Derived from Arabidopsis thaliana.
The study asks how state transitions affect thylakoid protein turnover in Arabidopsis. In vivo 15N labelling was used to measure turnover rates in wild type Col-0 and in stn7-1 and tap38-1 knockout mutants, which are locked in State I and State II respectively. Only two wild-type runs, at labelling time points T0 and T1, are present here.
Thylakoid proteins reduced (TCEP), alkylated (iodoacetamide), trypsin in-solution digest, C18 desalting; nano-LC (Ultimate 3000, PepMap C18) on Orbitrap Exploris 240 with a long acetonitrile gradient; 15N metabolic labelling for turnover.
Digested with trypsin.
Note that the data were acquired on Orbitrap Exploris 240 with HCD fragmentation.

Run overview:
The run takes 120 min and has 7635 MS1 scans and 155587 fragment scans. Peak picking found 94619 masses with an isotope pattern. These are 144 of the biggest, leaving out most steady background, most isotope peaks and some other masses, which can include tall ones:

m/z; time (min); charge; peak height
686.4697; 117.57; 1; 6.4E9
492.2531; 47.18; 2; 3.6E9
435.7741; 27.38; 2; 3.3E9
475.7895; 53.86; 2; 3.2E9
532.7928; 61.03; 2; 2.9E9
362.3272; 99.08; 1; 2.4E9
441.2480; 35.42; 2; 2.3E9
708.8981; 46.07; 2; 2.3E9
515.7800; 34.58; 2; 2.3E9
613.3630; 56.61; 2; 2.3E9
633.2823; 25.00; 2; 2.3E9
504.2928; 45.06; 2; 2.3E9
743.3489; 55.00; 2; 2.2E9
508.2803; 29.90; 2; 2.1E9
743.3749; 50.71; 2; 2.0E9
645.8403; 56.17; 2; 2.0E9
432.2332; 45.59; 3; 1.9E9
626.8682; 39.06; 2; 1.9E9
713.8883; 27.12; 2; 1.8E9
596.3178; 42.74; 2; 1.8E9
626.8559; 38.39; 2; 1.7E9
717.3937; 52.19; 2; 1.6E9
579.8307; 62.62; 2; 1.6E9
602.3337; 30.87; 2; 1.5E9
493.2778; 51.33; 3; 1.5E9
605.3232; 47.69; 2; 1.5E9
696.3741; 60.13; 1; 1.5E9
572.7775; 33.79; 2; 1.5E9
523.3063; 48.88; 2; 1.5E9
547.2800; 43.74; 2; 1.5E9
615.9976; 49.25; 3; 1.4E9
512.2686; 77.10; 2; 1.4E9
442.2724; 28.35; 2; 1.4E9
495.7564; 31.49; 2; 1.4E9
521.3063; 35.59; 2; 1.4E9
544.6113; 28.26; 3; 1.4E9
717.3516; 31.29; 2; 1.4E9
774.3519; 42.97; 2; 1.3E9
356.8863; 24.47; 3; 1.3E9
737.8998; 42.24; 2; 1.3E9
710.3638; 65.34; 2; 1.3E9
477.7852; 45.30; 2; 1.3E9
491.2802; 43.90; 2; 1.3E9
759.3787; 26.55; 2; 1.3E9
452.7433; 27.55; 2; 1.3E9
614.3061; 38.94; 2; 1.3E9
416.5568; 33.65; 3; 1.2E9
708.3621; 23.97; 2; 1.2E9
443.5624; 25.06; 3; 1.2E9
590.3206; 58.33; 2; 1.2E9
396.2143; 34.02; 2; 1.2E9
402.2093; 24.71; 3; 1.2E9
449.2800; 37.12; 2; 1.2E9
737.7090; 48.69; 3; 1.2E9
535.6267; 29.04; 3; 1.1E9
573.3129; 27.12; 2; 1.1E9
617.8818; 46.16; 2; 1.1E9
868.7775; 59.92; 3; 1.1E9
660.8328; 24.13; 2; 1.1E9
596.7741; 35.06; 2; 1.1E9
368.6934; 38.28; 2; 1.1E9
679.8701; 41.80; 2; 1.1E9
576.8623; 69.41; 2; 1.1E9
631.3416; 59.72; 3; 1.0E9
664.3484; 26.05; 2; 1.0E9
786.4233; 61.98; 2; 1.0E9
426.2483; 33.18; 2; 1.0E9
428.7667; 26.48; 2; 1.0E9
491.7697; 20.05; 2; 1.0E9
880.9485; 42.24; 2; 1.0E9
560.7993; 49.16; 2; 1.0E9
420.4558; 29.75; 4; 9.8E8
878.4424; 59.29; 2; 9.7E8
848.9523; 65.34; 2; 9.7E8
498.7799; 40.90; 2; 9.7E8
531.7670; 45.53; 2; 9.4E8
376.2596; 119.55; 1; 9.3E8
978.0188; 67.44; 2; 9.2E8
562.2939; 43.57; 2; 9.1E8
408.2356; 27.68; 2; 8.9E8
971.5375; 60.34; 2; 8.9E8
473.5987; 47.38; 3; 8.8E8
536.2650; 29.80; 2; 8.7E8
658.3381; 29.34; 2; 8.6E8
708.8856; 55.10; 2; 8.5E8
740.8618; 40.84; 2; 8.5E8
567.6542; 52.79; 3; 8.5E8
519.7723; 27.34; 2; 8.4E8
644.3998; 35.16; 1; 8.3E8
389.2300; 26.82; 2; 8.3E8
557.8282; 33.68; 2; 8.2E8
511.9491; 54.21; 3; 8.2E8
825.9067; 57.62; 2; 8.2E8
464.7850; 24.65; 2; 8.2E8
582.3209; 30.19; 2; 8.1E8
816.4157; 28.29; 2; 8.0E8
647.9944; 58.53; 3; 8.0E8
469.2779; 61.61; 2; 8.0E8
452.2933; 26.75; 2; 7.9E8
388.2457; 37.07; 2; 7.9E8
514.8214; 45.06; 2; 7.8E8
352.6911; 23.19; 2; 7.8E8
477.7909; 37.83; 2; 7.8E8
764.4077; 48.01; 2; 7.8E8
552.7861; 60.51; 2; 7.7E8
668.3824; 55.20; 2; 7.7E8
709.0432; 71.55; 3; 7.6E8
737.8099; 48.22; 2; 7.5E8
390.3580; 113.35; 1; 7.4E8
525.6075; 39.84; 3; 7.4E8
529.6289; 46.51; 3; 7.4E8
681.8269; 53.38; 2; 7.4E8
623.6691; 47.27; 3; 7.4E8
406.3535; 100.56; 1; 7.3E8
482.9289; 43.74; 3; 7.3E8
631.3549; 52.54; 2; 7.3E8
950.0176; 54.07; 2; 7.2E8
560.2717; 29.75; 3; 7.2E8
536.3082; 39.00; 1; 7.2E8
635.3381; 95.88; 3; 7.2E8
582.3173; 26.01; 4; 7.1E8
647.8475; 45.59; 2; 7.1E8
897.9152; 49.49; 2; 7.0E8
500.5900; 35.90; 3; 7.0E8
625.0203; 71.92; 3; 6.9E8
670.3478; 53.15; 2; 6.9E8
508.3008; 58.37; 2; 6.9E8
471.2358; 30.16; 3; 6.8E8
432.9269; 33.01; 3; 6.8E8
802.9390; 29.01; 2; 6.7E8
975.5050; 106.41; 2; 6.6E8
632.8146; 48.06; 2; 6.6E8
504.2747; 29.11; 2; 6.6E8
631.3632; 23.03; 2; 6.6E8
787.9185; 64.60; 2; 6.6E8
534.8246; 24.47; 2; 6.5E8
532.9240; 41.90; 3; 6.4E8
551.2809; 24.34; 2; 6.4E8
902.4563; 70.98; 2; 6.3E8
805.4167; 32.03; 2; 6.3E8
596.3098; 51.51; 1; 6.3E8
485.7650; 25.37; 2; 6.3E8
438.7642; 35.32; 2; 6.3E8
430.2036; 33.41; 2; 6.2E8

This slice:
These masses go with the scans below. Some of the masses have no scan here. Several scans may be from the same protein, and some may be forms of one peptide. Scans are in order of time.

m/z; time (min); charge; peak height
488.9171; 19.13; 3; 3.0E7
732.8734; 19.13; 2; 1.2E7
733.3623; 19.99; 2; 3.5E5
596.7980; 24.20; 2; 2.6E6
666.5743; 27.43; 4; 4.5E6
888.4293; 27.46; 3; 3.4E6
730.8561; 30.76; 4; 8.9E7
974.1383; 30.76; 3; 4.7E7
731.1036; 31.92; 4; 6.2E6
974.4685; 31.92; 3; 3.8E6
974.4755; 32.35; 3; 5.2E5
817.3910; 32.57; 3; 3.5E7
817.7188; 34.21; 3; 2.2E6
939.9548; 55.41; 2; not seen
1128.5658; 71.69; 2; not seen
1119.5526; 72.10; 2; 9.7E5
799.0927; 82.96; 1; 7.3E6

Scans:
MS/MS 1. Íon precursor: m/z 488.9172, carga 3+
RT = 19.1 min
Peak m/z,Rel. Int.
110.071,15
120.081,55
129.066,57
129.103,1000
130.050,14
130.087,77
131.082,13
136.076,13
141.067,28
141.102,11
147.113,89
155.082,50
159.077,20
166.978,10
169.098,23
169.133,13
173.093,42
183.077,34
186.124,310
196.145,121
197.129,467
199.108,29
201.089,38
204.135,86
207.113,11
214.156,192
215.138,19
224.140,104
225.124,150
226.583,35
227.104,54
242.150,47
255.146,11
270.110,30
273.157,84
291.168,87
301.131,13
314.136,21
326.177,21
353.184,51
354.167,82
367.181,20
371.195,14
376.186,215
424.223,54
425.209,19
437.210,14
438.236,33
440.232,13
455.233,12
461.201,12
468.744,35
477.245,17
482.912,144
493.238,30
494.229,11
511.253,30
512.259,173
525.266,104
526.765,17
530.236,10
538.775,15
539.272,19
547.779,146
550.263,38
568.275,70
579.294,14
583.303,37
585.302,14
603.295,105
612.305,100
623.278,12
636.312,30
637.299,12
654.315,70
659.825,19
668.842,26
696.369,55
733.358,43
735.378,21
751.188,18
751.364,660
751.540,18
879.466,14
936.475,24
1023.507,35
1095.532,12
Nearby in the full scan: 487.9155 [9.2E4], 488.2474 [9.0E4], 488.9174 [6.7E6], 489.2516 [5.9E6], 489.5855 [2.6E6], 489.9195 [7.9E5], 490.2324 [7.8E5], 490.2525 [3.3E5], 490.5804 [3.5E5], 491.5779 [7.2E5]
Top hit: QLEASGKPESFSGK, 99%
Fragment assignments: 120.081 [imm. F], 129.103 [y1-H2O], 130.087 [y1-NH3], 131.082 [internal-AS-CO], 141.067 [internal-AS-H2O], 147.113 [y1], 159.077 [internal-AS], 173.093 [internal-EA-CO], 183.077 [internal-EA-H2O], 186.124 [y2-H2O], 199.108 [internal-PE-CO], 201.089 [internal-EA], 204.135 [y2], 214.156 [a2], 224.140 [b2-H2O], 225.124 [b2-NH3], 227.104 [internal-PE], 242.150 [b2], 273.157 [y3-H2O], 291.168 [y3], 314.136 [internal-PES], 353.184 [b3-H2O], 354.167 [b3-NH3], 367.181 [y7-H2O²⁺], 371.195 [b3], 376.186 [y7²⁺], 424.223 [b4-H2O], 425.209 [b4-NH3], 438.236 [y4], 440.232 [y8²⁺], 461.201 [internal-PESF], 468.744 [y9²⁺], 482.912 [precursor-H2O³⁺], 511.253 [b5-H2O], 512.259 [y10²⁺], 525.266 [y5], 538.775 [y11-H2O²⁺], 539.272 [y11-NH3²⁺], 547.779 [y11²⁺], 568.275 [b6-H2O], 603.295 [y12-H2O²⁺], 612.305 [y12²⁺], 654.315 [y6], 659.825 [b13²⁺], 668.842 [y13²⁺], 696.369 [b7-H2O], 733.358 [y7-H2O], 751.364 [y7], 879.466 [y8], 936.475 [y9], 1023.507 [y10]

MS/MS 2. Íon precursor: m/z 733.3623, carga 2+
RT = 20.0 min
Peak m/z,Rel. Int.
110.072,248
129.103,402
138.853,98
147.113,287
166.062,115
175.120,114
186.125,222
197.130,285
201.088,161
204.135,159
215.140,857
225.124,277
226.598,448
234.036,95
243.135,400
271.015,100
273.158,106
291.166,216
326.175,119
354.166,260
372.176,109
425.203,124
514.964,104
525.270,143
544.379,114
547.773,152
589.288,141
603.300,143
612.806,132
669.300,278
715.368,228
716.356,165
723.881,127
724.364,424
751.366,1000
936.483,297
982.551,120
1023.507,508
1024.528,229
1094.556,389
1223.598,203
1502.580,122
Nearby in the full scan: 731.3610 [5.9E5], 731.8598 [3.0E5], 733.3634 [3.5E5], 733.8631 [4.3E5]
Compared with scan 1, this peptide measures about 0.98 Da heavier. Recurring here: that scan's y1, y2, y3, y5, y7, y9, y10 and y11²⁺. Moved by the same mass: that scan's b2 to 243.135, b3 to 372.176.
Top hit: Q[Deamidated]LEASGKPESFSGK, 98%
Fragment assignments: 129.103 [y1-H2O], 147.113 [y1], 186.125 [y2-H2O], 201.088 [internal-EA], 204.135 [y2], 215.140 [a2], 225.124 [b2-H2O], 243.135 [b2], 273.158 [y3-H2O], 291.166 [y3], 354.166 [b3-H2O], 372.176 [b3], 425.203 [b4-H2O], 525.270 [y5], 547.773 [y11²⁺], 603.300 [y12-H2O²⁺], 715.368 [b7], 724.364 [precursor-H2O²⁺], 751.366 [y7], 936.483 [y9], 1023.507 [y10], 1094.556 [y11], 1223.598 [y12]

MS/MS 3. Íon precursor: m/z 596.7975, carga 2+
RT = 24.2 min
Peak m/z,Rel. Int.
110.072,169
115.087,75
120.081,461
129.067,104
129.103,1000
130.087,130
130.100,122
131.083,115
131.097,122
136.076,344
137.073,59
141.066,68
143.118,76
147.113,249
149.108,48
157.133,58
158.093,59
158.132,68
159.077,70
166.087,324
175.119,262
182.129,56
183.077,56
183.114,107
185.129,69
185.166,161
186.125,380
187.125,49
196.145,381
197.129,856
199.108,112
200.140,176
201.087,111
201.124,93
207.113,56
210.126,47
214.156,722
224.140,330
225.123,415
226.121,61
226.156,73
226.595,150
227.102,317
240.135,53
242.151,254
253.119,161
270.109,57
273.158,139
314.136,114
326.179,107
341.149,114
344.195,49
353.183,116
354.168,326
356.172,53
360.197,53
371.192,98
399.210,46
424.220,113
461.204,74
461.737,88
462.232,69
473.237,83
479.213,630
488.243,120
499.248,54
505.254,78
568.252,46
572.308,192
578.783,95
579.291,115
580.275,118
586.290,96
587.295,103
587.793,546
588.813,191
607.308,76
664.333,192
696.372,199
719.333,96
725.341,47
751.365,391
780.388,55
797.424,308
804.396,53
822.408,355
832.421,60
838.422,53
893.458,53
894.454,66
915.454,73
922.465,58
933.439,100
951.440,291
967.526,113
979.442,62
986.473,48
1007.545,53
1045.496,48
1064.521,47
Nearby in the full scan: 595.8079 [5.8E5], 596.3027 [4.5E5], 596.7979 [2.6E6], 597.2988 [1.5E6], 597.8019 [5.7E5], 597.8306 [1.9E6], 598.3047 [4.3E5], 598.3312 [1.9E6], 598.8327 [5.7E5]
Compared with scan 1, the neutral mass is about 272.15 Da lighter. Shared peaks include that scan's b2 and b3. Shifted by that mass: that scan's y4 to 166.087 (y1 here), y5 to 253.119 (y2 here), y7 to 479.213 (y4 here), y8 to 607.308 (y5 here), y9 to 664.333 (y6 here).
Top hit: QLEASGKPESF, 99%
Fragment assignments: 120.081 [imm. F], 131.083 [internal-AS-CO], 141.066 [internal-AS-H2O], 159.077 [internal-AS], 166.087 [y1], 183.077 [internal-EA-H2O], 186.125 [internal-GK], 199.108 [internal-PE-CO], 201.087 [internal-EA], 214.156 [a2], 224.140 [b2-H2O], 225.123 [b2-NH3], 226.156 [internal-KP], 227.102 [internal-PE], 242.151 [b2], 253.119 [y2], 273.158 [internal-SGK], 314.136 [internal-PES], 344.195 [internal-ASGK], 353.183 [b3-H2O], 354.168 [b3-NH3], 371.192 [b3], 424.220 [b4-H2O], 461.204 [y4-H2O], 461.737 [b9-H2O²⁺], 462.232 [b9-NH3²⁺], 479.213 [y4], 505.254 [b10-H2O²⁺], 586.290 [b6], 587.793 [precursor-H2O²⁺], 607.308 [y5], 664.333 [y6], 696.372 [b7-H2O], 751.365 [y7], 804.396 [y8-H2O], 822.408 [y8], 922.465 [b9-H2O], 933.439 [y9-H2O], 951.440 [y9], 1064.521 [y10]

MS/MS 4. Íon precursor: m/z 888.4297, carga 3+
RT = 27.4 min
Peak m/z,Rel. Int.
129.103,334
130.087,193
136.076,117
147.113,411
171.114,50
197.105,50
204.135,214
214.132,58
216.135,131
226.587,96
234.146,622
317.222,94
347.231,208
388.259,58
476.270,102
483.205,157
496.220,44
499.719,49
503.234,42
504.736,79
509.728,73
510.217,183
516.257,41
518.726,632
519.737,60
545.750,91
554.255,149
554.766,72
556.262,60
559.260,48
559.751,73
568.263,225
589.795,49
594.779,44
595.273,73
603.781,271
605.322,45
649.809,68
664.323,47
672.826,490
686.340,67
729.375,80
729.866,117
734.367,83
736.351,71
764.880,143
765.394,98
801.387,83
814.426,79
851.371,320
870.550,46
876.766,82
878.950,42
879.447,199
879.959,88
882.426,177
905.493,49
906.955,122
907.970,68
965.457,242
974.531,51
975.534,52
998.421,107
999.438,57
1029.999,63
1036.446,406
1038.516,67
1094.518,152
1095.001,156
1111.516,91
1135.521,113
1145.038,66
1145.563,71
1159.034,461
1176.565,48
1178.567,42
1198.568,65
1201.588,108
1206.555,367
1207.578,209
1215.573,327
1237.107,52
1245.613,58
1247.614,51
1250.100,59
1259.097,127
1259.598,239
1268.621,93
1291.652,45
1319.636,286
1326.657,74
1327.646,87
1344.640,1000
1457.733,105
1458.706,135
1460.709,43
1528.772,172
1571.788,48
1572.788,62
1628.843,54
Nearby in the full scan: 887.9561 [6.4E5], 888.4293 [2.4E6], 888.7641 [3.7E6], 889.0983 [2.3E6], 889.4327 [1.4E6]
Top hit: GRGGSTGYDNAVALPAGGRGDEEELSK, 99%
Fragment assignments: 129.103 [y1-H2O], 130.087 [y1-NH3], 136.076 [imm. Y], 147.113 [y1], 171.114 [internal-AV], 197.105 [b2-NH3], 214.132 [b2], 216.135 [y2-H2O], 234.146 [y2], 347.231 [y3], 476.270 [y4], 483.205 [b10²⁺], 509.728 [b11-H2O²⁺], 510.217 [b11-NH3²⁺], 516.257 [b6], 518.726 [b11²⁺], 556.262 [b7-NH3], 559.260 [b12-H2O²⁺], 559.751 [b12-NH3²⁺], 568.263 [b12²⁺], 594.779 [b13-H2O²⁺], 595.273 [b13-NH3²⁺], 603.781 [b13²⁺], 605.322 [y5], 664.323 [y13-NH3²⁺], 672.826 [y13²⁺], 729.375 [y14²⁺], 734.367 [y6], 736.351 [b8], 764.880 [y15²⁺], 801.387 [b18²⁺], 814.426 [y16²⁺], 851.371 [b9], 879.447 [b19²⁺], 882.426 [precursor-H2O³⁺], 906.955 [y18²⁺], 907.970 [b20²⁺], 965.457 [b21²⁺], 1029.999 [b22²⁺], 1036.446 [b11], 1094.518 [b23²⁺], 1135.521 [b12], 1159.034 [b24²⁺], 1176.565 [y11], 1178.567 [a13], 1206.555 [b13], 1215.573 [b25²⁺], 1247.614 [y12], 1250.100 [b26-H2O²⁺], 1259.097 [b26²⁺], 1259.598 [b26²⁺ 13C], 1291.652 [a14], 1319.636 [b14], 1326.657 [y13-H2O], 1327.646 [y13-NH3], 1344.640 [y13], 1457.733 [y14], 1528.772 [y15]

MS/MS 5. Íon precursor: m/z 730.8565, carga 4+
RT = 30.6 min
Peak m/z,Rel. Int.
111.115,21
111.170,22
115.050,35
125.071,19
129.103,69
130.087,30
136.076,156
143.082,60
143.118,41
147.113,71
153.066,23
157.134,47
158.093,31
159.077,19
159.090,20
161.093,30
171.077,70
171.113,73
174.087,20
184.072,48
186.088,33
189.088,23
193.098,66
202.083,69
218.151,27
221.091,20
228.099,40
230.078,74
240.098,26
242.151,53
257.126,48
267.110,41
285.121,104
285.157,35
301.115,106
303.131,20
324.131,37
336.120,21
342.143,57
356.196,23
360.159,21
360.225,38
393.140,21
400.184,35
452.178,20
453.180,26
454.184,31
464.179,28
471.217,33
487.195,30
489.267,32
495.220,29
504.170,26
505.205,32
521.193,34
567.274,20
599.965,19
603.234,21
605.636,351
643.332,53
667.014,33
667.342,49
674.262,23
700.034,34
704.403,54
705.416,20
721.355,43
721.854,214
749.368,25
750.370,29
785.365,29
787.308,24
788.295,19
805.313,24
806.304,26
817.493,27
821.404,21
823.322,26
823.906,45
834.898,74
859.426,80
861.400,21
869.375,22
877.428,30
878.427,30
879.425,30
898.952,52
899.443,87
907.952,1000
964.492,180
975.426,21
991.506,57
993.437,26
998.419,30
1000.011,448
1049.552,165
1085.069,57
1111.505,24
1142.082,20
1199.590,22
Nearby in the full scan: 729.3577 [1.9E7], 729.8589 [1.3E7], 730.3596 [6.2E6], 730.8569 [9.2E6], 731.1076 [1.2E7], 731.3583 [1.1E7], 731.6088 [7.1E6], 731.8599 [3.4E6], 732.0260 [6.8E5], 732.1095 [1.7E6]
Top hit: GGSTGYDNAVALPAGGRGDEEELSKENVK, 99%
Fragment assignments: 115.050 [b2], 129.103 [y1-H2O], 130.087 [y1-NH3], 136.076 [imm. Y], 143.118 [internal-AV-CO], 147.113 [y1], 158.093 [internal-NA-CO], 159.077 [internal-TG], 161.093 [internal-ST-CO], 171.077 [internal-ST-H2O], 171.113 [internal-AV], 174.087 [a3], 184.072 [b3-H2O], 186.088 [internal-NA], 189.088 [internal-ST], 193.098 [internal-GY-CO], 202.083 [b3], 221.091 [internal-GY], 230.078 [internal-DN], 242.151 [internal-AVA], 285.121 [b4-H2O], 285.157 [internal-NAV], 301.115 [internal-DNA], 303.131 [b4], 336.120 [internal-GYD], 342.143 [b5-H2O], 356.196 [internal-NAVA], 360.225 [y3], 393.140 [internal-YDN], 400.184 [internal-DNAV], 464.179 [internal-YDNA], 489.267 [y4], 505.205 [b6-H2O], 605.636 [y17³⁺], 643.332 [y18³⁺], 667.014 [y19³⁺], 667.342 [y19³⁺ 13C], 700.034 [y20³⁺], 704.403 [y6], 805.313 [b9-H2O], 806.304 [b9-NH3], 817.493 [y7], 823.322 [b9], 823.906 [y15²⁺], 859.426 [y16²⁺], 898.952 [y17-H2O²⁺], 899.443 [y17-NH3²⁺], 907.952 [y17²⁺], 964.492 [y18²⁺], 975.426 [b11-H2O], 991.506 [y19-NH3²⁺], 993.437 [b11], 1000.011 [y19²⁺], 1049.552 [y20²⁺], 1085.069 [y21²⁺], 1142.082 [y22²⁺], 1199.590 [y23²⁺]

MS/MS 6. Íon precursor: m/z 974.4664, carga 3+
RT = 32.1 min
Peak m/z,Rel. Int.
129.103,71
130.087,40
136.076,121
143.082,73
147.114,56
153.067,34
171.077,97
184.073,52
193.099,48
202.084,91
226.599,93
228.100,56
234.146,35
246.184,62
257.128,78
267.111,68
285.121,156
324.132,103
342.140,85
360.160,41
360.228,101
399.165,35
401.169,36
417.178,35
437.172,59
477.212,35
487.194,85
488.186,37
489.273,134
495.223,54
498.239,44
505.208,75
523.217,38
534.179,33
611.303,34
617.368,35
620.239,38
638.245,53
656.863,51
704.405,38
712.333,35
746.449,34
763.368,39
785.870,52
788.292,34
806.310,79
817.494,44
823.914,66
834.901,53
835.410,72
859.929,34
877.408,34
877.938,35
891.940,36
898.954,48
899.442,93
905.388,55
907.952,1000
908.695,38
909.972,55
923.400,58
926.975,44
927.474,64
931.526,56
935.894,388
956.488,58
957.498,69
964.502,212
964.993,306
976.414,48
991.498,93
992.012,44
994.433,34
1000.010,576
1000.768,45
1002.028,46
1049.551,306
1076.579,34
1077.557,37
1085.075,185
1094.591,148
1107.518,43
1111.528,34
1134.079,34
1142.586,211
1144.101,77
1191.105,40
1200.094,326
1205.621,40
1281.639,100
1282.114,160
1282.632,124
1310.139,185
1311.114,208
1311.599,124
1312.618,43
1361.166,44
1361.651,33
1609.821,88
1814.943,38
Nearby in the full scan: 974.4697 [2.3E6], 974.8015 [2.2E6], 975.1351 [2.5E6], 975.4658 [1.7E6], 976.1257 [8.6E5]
Relative to scan 5, the neutral mass is about 0.98 Da heavier. The peaks in common include that scan's y6, y7, y15²⁺, y17²⁺, y18²⁺, y19²⁺, y20²⁺ and y21²⁺. Shifted by that mass, divided by the ion's charge: that scan's b11 to 994.433, y22²⁺ to 1142.586, y23²⁺ to 1200.094.
Top hit: GGSTGYDN[Deamidated]AVALPAGGRGDEEELSKENVK, 99%
Fragment assignments: 129.103 [y1-H2O], 130.087 [y1-NH3], 136.076 [imm. Y], 147.114 [y1], 184.073 [b3-H2O], 202.084 [b3], 246.184 [y2], 285.121 [b4-H2O], 342.140 [b5-H2O], 360.160 [b5], 360.228 [y3], 401.169 [internal-DN[Deamidated]AV], 437.172 [internal-TGYD], 489.273 [y4], 495.223 [a6], 505.208 [b6-H2O], 523.217 [b6], 617.368 [y5], 620.239 [b7-H2O], 638.245 [b7], 704.405 [y6], 806.310 [b9-H2O], 817.494 [y7], 823.914 [y15²⁺], 898.954 [y17-H2O²⁺], 899.442 [y17-NH3²⁺], 905.388 [b10-H2O], 907.952 [y17²⁺], 923.400 [b10], 964.502 [y18²⁺], 976.414 [b11-H2O], 991.498 [y19-NH3²⁺], 994.433 [b11], 1000.010 [y19²⁺], 1049.551 [y20²⁺], 1076.579 [y21-NH3²⁺], 1085.075 [y21²⁺], 1107.518 [b12], 1134.079 [y22-NH3²⁺], 1142.586 [y22²⁺], 1191.105 [y23-H2O²⁺], 1200.094 [y23²⁺], 1281.639 [y24²⁺], 1310.139 [y25²⁺]

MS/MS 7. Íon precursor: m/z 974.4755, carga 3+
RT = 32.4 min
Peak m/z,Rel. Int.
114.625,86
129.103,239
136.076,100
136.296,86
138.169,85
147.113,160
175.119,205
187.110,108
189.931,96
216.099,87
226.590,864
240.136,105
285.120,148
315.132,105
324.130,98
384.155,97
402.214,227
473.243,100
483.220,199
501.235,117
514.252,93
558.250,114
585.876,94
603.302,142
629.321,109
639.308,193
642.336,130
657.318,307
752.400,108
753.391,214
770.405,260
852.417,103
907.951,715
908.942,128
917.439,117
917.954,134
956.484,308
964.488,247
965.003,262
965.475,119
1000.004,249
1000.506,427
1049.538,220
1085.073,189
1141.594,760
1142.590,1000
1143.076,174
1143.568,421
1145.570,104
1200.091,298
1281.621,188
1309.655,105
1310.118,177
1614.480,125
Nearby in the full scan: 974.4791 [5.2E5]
The same precursor as scan 6 and at about the same time. The peaks in common include that scan's y18²⁺, y19²⁺, y20²⁺, y21²⁺, y22²⁺, y23²⁺, y24²⁺ and y25²⁺.
Top hit: GGSTGYDN[Deamidated]AVALPAGGRGDEEELSKENVK, 90%
Fragment assignments: 129.103 [y1-H2O], 136.076 [imm. Y], 147.113 [y1], 285.120 [b4-H2O], 907.951 [y17²⁺], 964.488 [y18²⁺], 1000.004 [y19²⁺], 1000.506 [y19²⁺ 13C], 1049.538 [y20²⁺], 1085.073 [y21²⁺], 1142.590 [y22²⁺], 1200.091 [y23²⁺], 1281.621 [y24²⁺], 1310.118 [y25²⁺]

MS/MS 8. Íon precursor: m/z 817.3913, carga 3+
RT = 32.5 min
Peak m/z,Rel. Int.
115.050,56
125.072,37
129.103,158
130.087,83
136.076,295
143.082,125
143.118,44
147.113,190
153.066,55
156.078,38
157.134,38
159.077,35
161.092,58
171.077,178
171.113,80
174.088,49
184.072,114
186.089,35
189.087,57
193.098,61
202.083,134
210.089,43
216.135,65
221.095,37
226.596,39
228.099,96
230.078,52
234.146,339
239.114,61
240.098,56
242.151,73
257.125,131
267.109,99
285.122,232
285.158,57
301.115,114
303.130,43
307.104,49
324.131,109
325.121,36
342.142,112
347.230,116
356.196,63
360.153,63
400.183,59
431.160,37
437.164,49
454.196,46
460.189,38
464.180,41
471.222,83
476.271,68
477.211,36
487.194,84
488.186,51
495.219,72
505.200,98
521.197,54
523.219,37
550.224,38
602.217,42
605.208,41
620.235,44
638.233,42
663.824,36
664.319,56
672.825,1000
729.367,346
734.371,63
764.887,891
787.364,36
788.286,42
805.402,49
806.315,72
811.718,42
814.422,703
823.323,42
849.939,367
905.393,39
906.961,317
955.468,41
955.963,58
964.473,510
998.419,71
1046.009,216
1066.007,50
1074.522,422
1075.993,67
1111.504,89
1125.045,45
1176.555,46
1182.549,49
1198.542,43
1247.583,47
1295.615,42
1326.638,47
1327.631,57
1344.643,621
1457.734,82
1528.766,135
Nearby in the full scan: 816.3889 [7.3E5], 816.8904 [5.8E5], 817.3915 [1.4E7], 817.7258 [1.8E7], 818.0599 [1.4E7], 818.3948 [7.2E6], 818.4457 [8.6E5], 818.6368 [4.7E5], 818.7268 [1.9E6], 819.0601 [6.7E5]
Against scan 4, this peptide measures about 213.12 Da lighter. Shared peaks include scan 4's y13, y13²⁺, y14, y14²⁺, y15, y15²⁺, y16²⁺ and y18²⁺. Shifted by that mass: scan 4's b11 to 823.323 (b9 here).
Top hit: GGSTGYDNAVALPAGGRGDEEELSK, 99%
Fragment assignments: 115.050 [b2], 129.103 [y1-H2O], 130.087 [y1-NH3], 136.076 [imm. Y], 143.118 [internal-AV-CO], 147.113 [y1], 159.077 [internal-TG], 161.092 [internal-ST-CO], 171.077 [internal-ST-H2O], 171.113 [internal-AV], 174.088 [a3], 184.072 [b3-H2O], 186.089 [internal-NA], 189.087 [internal-ST], 193.098 [internal-GY-CO], 202.083 [b3], 216.135 [y2-H2O], 221.095 [internal-GY], 230.078 [internal-DN], 234.146 [y2], 242.151 [internal-AVA], 285.122 [b4-H2O], 285.158 [internal-NAV], 301.115 [internal-DNA], 303.130 [b4], 342.142 [b5-H2O], 347.230 [y3], 356.196 [internal-NAVA], 360.153 [b5], 400.183 [internal-DNAV], 464.180 [internal-YDNA], 476.271 [y4], 495.219 [a6], 505.200 [b6-H2O], 523.219 [b6], 620.235 [b7-H2O], 663.824 [y13-H2O²⁺], 672.825 [y13²⁺], 729.367 [y14²⁺], 764.887 [y15²⁺], 811.718 [precursor-NH3³⁺], 814.422 [y16²⁺], 823.323 [b9], 849.939 [y17²⁺], 906.961 [y18²⁺], 955.468 [y19-H2O²⁺], 955.963 [y19-NH3²⁺], 964.473 [y19²⁺], 1046.009 [y20²⁺], 1066.007 [y21-NH3²⁺], 1074.522 [y21²⁺], 1125.045 [y22²⁺], 1176.555 [y11], 1247.583 [y12], 1326.638 [y13-H2O], 1327.631 [y13-H2O 13C], 1344.643 [y13], 1457.734 [y14], 1528.766 [y15]

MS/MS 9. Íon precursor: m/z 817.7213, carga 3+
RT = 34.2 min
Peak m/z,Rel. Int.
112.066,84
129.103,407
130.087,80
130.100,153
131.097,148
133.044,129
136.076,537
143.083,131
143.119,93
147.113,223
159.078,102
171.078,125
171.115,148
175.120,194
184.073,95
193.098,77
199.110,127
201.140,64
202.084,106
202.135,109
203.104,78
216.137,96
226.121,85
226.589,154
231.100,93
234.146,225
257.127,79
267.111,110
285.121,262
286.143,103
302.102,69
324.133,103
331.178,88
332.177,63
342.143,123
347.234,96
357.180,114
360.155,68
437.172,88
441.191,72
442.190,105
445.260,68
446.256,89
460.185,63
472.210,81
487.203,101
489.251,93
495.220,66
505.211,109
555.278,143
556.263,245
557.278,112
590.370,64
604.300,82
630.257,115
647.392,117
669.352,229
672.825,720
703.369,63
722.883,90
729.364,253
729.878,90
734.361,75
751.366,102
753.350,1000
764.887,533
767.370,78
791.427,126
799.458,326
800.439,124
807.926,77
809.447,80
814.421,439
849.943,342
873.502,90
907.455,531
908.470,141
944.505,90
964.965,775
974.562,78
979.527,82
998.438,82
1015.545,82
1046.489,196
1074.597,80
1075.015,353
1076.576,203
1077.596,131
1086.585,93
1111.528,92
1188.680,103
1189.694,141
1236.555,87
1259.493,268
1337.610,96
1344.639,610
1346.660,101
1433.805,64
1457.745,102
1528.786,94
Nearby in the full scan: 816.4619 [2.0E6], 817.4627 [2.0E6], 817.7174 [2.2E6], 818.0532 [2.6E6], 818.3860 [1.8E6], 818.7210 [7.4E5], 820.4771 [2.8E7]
Relative to scan 8, the neutral mass is about 0.99 Da heavier. Shared peaks include scan 8's y13, y13²⁺, y14, y14²⁺, y15, y15²⁺, y16²⁺ and y17²⁺. Moved by the same mass, divided by the ion's charge: that scan's y18²⁺ to 907.455, y19²⁺ to 964.965, y20²⁺ to 1046.489, y21²⁺ to 1075.015.
Top hit: GGSTGYDN[Deamidated]AVALPAGGRGDEEELSK, 99%
Fragment assignments: 129.103 [y1-H2O], 130.087 [y1-NH3], 136.076 [imm. Y], 143.119 [internal-AV-CO], 147.113 [y1], 159.078 [internal-TG], 171.115 [internal-AV], 184.073 [b3-H2O], 202.084 [b3], 216.137 [y2-H2O], 226.121 [internal-PAG], 234.146 [y2], 285.121 [b4-H2O], 286.143 [internal-N[Deamidated]AV], 302.102 [internal-DN[Deamidated]A], 342.143 [b5-H2O], 347.234 [y3], 357.180 [internal-N[Deamidated]AVA], 360.155 [b5], 437.172 [internal-TGYD], 505.211 [b6-H2O], 672.825 [y13²⁺], 729.364 [y14²⁺], 734.361 [y6], 764.887 [y15²⁺], 814.421 [y16²⁺], 849.943 [y17²⁺], 907.455 [y18²⁺], 964.965 [y19²⁺], 1046.489 [y20²⁺], 1075.015 [y21²⁺], 1344.639 [y13], 1457.745 [y14], 1528.786 [y15]

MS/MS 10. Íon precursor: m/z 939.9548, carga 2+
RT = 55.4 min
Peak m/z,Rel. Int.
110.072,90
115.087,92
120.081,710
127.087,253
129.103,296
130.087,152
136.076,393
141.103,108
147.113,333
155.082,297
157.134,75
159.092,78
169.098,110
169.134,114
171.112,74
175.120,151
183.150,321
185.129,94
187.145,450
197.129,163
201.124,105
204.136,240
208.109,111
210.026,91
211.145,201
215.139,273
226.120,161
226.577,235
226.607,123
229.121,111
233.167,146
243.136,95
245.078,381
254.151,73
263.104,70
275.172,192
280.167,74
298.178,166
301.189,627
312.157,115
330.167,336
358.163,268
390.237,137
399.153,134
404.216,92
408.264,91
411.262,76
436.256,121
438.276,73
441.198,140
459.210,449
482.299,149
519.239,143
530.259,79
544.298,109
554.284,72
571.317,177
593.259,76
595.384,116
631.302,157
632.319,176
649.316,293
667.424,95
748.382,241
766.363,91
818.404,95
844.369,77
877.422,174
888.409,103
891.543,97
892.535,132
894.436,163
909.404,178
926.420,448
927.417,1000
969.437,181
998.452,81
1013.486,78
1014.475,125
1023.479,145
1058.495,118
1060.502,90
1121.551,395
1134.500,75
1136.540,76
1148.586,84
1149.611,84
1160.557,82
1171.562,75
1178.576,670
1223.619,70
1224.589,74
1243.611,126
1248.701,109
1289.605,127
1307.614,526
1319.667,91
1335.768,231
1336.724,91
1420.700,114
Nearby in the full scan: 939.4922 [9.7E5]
Top hit: TLDEIEGPFEVGSDGSVK, 99%
Fragment assignments: 120.081 [imm. F], 129.103 [y1-H2O], 130.087 [y1-NH3], 147.113 [y1], 187.145 [a2], 197.129 [b2-H2O], 215.139 [b2], 312.157 [b3-H2O], 330.167 [b3], 358.163 [internal-LDE], 390.237 [y4], 441.198 [b4-H2O], 459.210 [b4], 530.259 [internal-PFEVG], 554.284 [b5-H2O], 631.302 [y7-H2O], 649.316 [y7], 748.382 [y8], 766.363 [y15-H2O²⁺], 877.422 [y9], 1121.551 [y11], 1160.557 [y12-H2O], 1178.576 [y12], 1289.605 [y13-H2O], 1307.614 [y13], 1420.700 [y14]

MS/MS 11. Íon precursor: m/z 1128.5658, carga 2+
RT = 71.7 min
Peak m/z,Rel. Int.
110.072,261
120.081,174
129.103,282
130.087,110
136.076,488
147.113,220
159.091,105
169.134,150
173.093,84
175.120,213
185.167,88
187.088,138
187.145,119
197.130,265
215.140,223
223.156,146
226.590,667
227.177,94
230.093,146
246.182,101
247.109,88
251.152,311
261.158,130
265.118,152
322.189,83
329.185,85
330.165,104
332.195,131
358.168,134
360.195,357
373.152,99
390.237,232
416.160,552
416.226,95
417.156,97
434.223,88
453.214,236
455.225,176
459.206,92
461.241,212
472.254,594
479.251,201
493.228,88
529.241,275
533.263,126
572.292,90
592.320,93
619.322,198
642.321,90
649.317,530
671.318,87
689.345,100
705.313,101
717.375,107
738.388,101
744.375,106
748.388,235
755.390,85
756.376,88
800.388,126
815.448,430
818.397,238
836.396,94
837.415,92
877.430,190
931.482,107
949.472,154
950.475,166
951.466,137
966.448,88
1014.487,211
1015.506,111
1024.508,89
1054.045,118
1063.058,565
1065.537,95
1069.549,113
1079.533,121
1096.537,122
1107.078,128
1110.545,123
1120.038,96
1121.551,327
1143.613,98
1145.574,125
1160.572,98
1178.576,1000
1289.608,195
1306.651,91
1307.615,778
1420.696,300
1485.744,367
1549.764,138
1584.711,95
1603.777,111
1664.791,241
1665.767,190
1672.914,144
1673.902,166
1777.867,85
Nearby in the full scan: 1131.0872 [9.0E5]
Relative to scan 10, the neutral mass is about 377.22 Da heavier. Shared peaks include that scan's y4, y7, y8, y9, y11, y12, y13 and y14.
Top hit: LTYTLDEIEGPFEVGSDGSVK, 90%
Fragment assignments: 120.081 [imm. F], 129.103 [y1-H2O], 130.087 [y1-NH3], 136.076 [imm. Y], 147.113 [y1], 187.145 [a2], 197.130 [b2-H2O], 215.140 [b2], 246.182 [y2], 247.109 [internal-TY-H2O], 265.118 [internal-TY], 330.165 [internal-TLD], 360.195 [b3-H2O], 390.237 [y4], 461.241 [b4-H2O], 479.251 [b4], 493.228 [internal-YTLD], 649.317 [y7], 689.345 [b6-H2O], 748.388 [y8], 818.397 [b7-H2O], 836.396 [b7], 877.430 [y9], 931.482 [b8-H2O], 1024.508 [y10], 1120.038 [precursor-NH3²⁺], 1121.551 [y11], 1160.572 [y12-H2O], 1178.576 [y12], 1289.608 [y13-H2O], 1307.615 [y13], 1420.696 [y14], 1549.764 [y15], 1664.791 [b15], 1777.867 [y17]

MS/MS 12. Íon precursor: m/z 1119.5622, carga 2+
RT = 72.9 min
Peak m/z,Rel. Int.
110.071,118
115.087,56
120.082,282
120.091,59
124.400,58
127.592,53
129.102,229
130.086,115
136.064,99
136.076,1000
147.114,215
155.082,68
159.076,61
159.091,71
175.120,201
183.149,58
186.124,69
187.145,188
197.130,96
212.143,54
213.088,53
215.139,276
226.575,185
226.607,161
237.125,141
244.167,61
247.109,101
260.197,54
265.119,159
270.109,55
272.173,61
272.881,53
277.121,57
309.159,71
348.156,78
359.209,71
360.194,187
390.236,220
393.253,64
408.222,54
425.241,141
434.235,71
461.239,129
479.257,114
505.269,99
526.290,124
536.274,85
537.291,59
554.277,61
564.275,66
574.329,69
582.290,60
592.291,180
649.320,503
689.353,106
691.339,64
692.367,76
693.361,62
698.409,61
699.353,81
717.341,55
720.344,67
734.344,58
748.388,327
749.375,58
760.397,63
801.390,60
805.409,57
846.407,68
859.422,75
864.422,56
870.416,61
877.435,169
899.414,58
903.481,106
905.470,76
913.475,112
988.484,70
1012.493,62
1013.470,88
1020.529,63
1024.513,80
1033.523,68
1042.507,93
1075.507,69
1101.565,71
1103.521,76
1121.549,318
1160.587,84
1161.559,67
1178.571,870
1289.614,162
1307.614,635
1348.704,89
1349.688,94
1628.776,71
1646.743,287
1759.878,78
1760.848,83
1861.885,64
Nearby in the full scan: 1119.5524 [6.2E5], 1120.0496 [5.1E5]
Top hit: unassigned

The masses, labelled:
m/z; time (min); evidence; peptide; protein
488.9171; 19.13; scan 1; QLEASGKPESFSGK; PSBO2
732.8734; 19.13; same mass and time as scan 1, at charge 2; QLEASGKPESFSGK; PSBO2
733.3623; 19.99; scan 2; Q[Deamidated]LEASGKPESFSGK; PSBO2
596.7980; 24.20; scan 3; QLEASGKPESF; PSBO2
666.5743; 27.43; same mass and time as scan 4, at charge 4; GRGGSTGYDNAVALPAGGRGDEEELSK; PSBO2
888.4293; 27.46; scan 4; GRGGSTGYDNAVALPAGGRGDEEELSK; PSBO2
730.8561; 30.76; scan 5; GGSTGYDNAVALPAGGRGDEEELSKENVK; PSBO2
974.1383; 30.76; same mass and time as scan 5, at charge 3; GGSTGYDNAVALPAGGRGDEEELSKENVK; PSBO2
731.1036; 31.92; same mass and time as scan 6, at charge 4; GGSTGYDN[Deamidated]AVALPAGGRGDEEELSKENVK; PSBO2
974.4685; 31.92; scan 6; GGSTGYDN[Deamidated]AVALPAGGRGDEEELSKENVK; PSBO2
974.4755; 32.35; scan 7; GGSTGYDN[Deamidated]AVALPAGGRGDEEELSKENVK; PSBO2
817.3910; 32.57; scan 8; GGSTGYDNAVALPAGGRGDEEELSK; PSBO2
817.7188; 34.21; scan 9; GGSTGYDN[Deamidated]AVALPAGGRGDEEELSK; PSBO2
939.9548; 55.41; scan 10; TLDEIEGPFEVGSDGSVK; PSBO2
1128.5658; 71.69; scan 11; LTYTLDEIEGPFEVGSDGSVK; PSBO2
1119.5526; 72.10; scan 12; unlabelled; -
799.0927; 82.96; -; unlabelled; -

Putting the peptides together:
- Scans 1, 2, 3, 4, 5, 6, 7, 8, 9, 10 and 11: 7 peptides of Oxygen-evolving enhancer protein 1-2, chloroplastic (PSBO2, Q9S841). These scans cover residues 166-186, 216-229 and 245-275 of its 331 residues.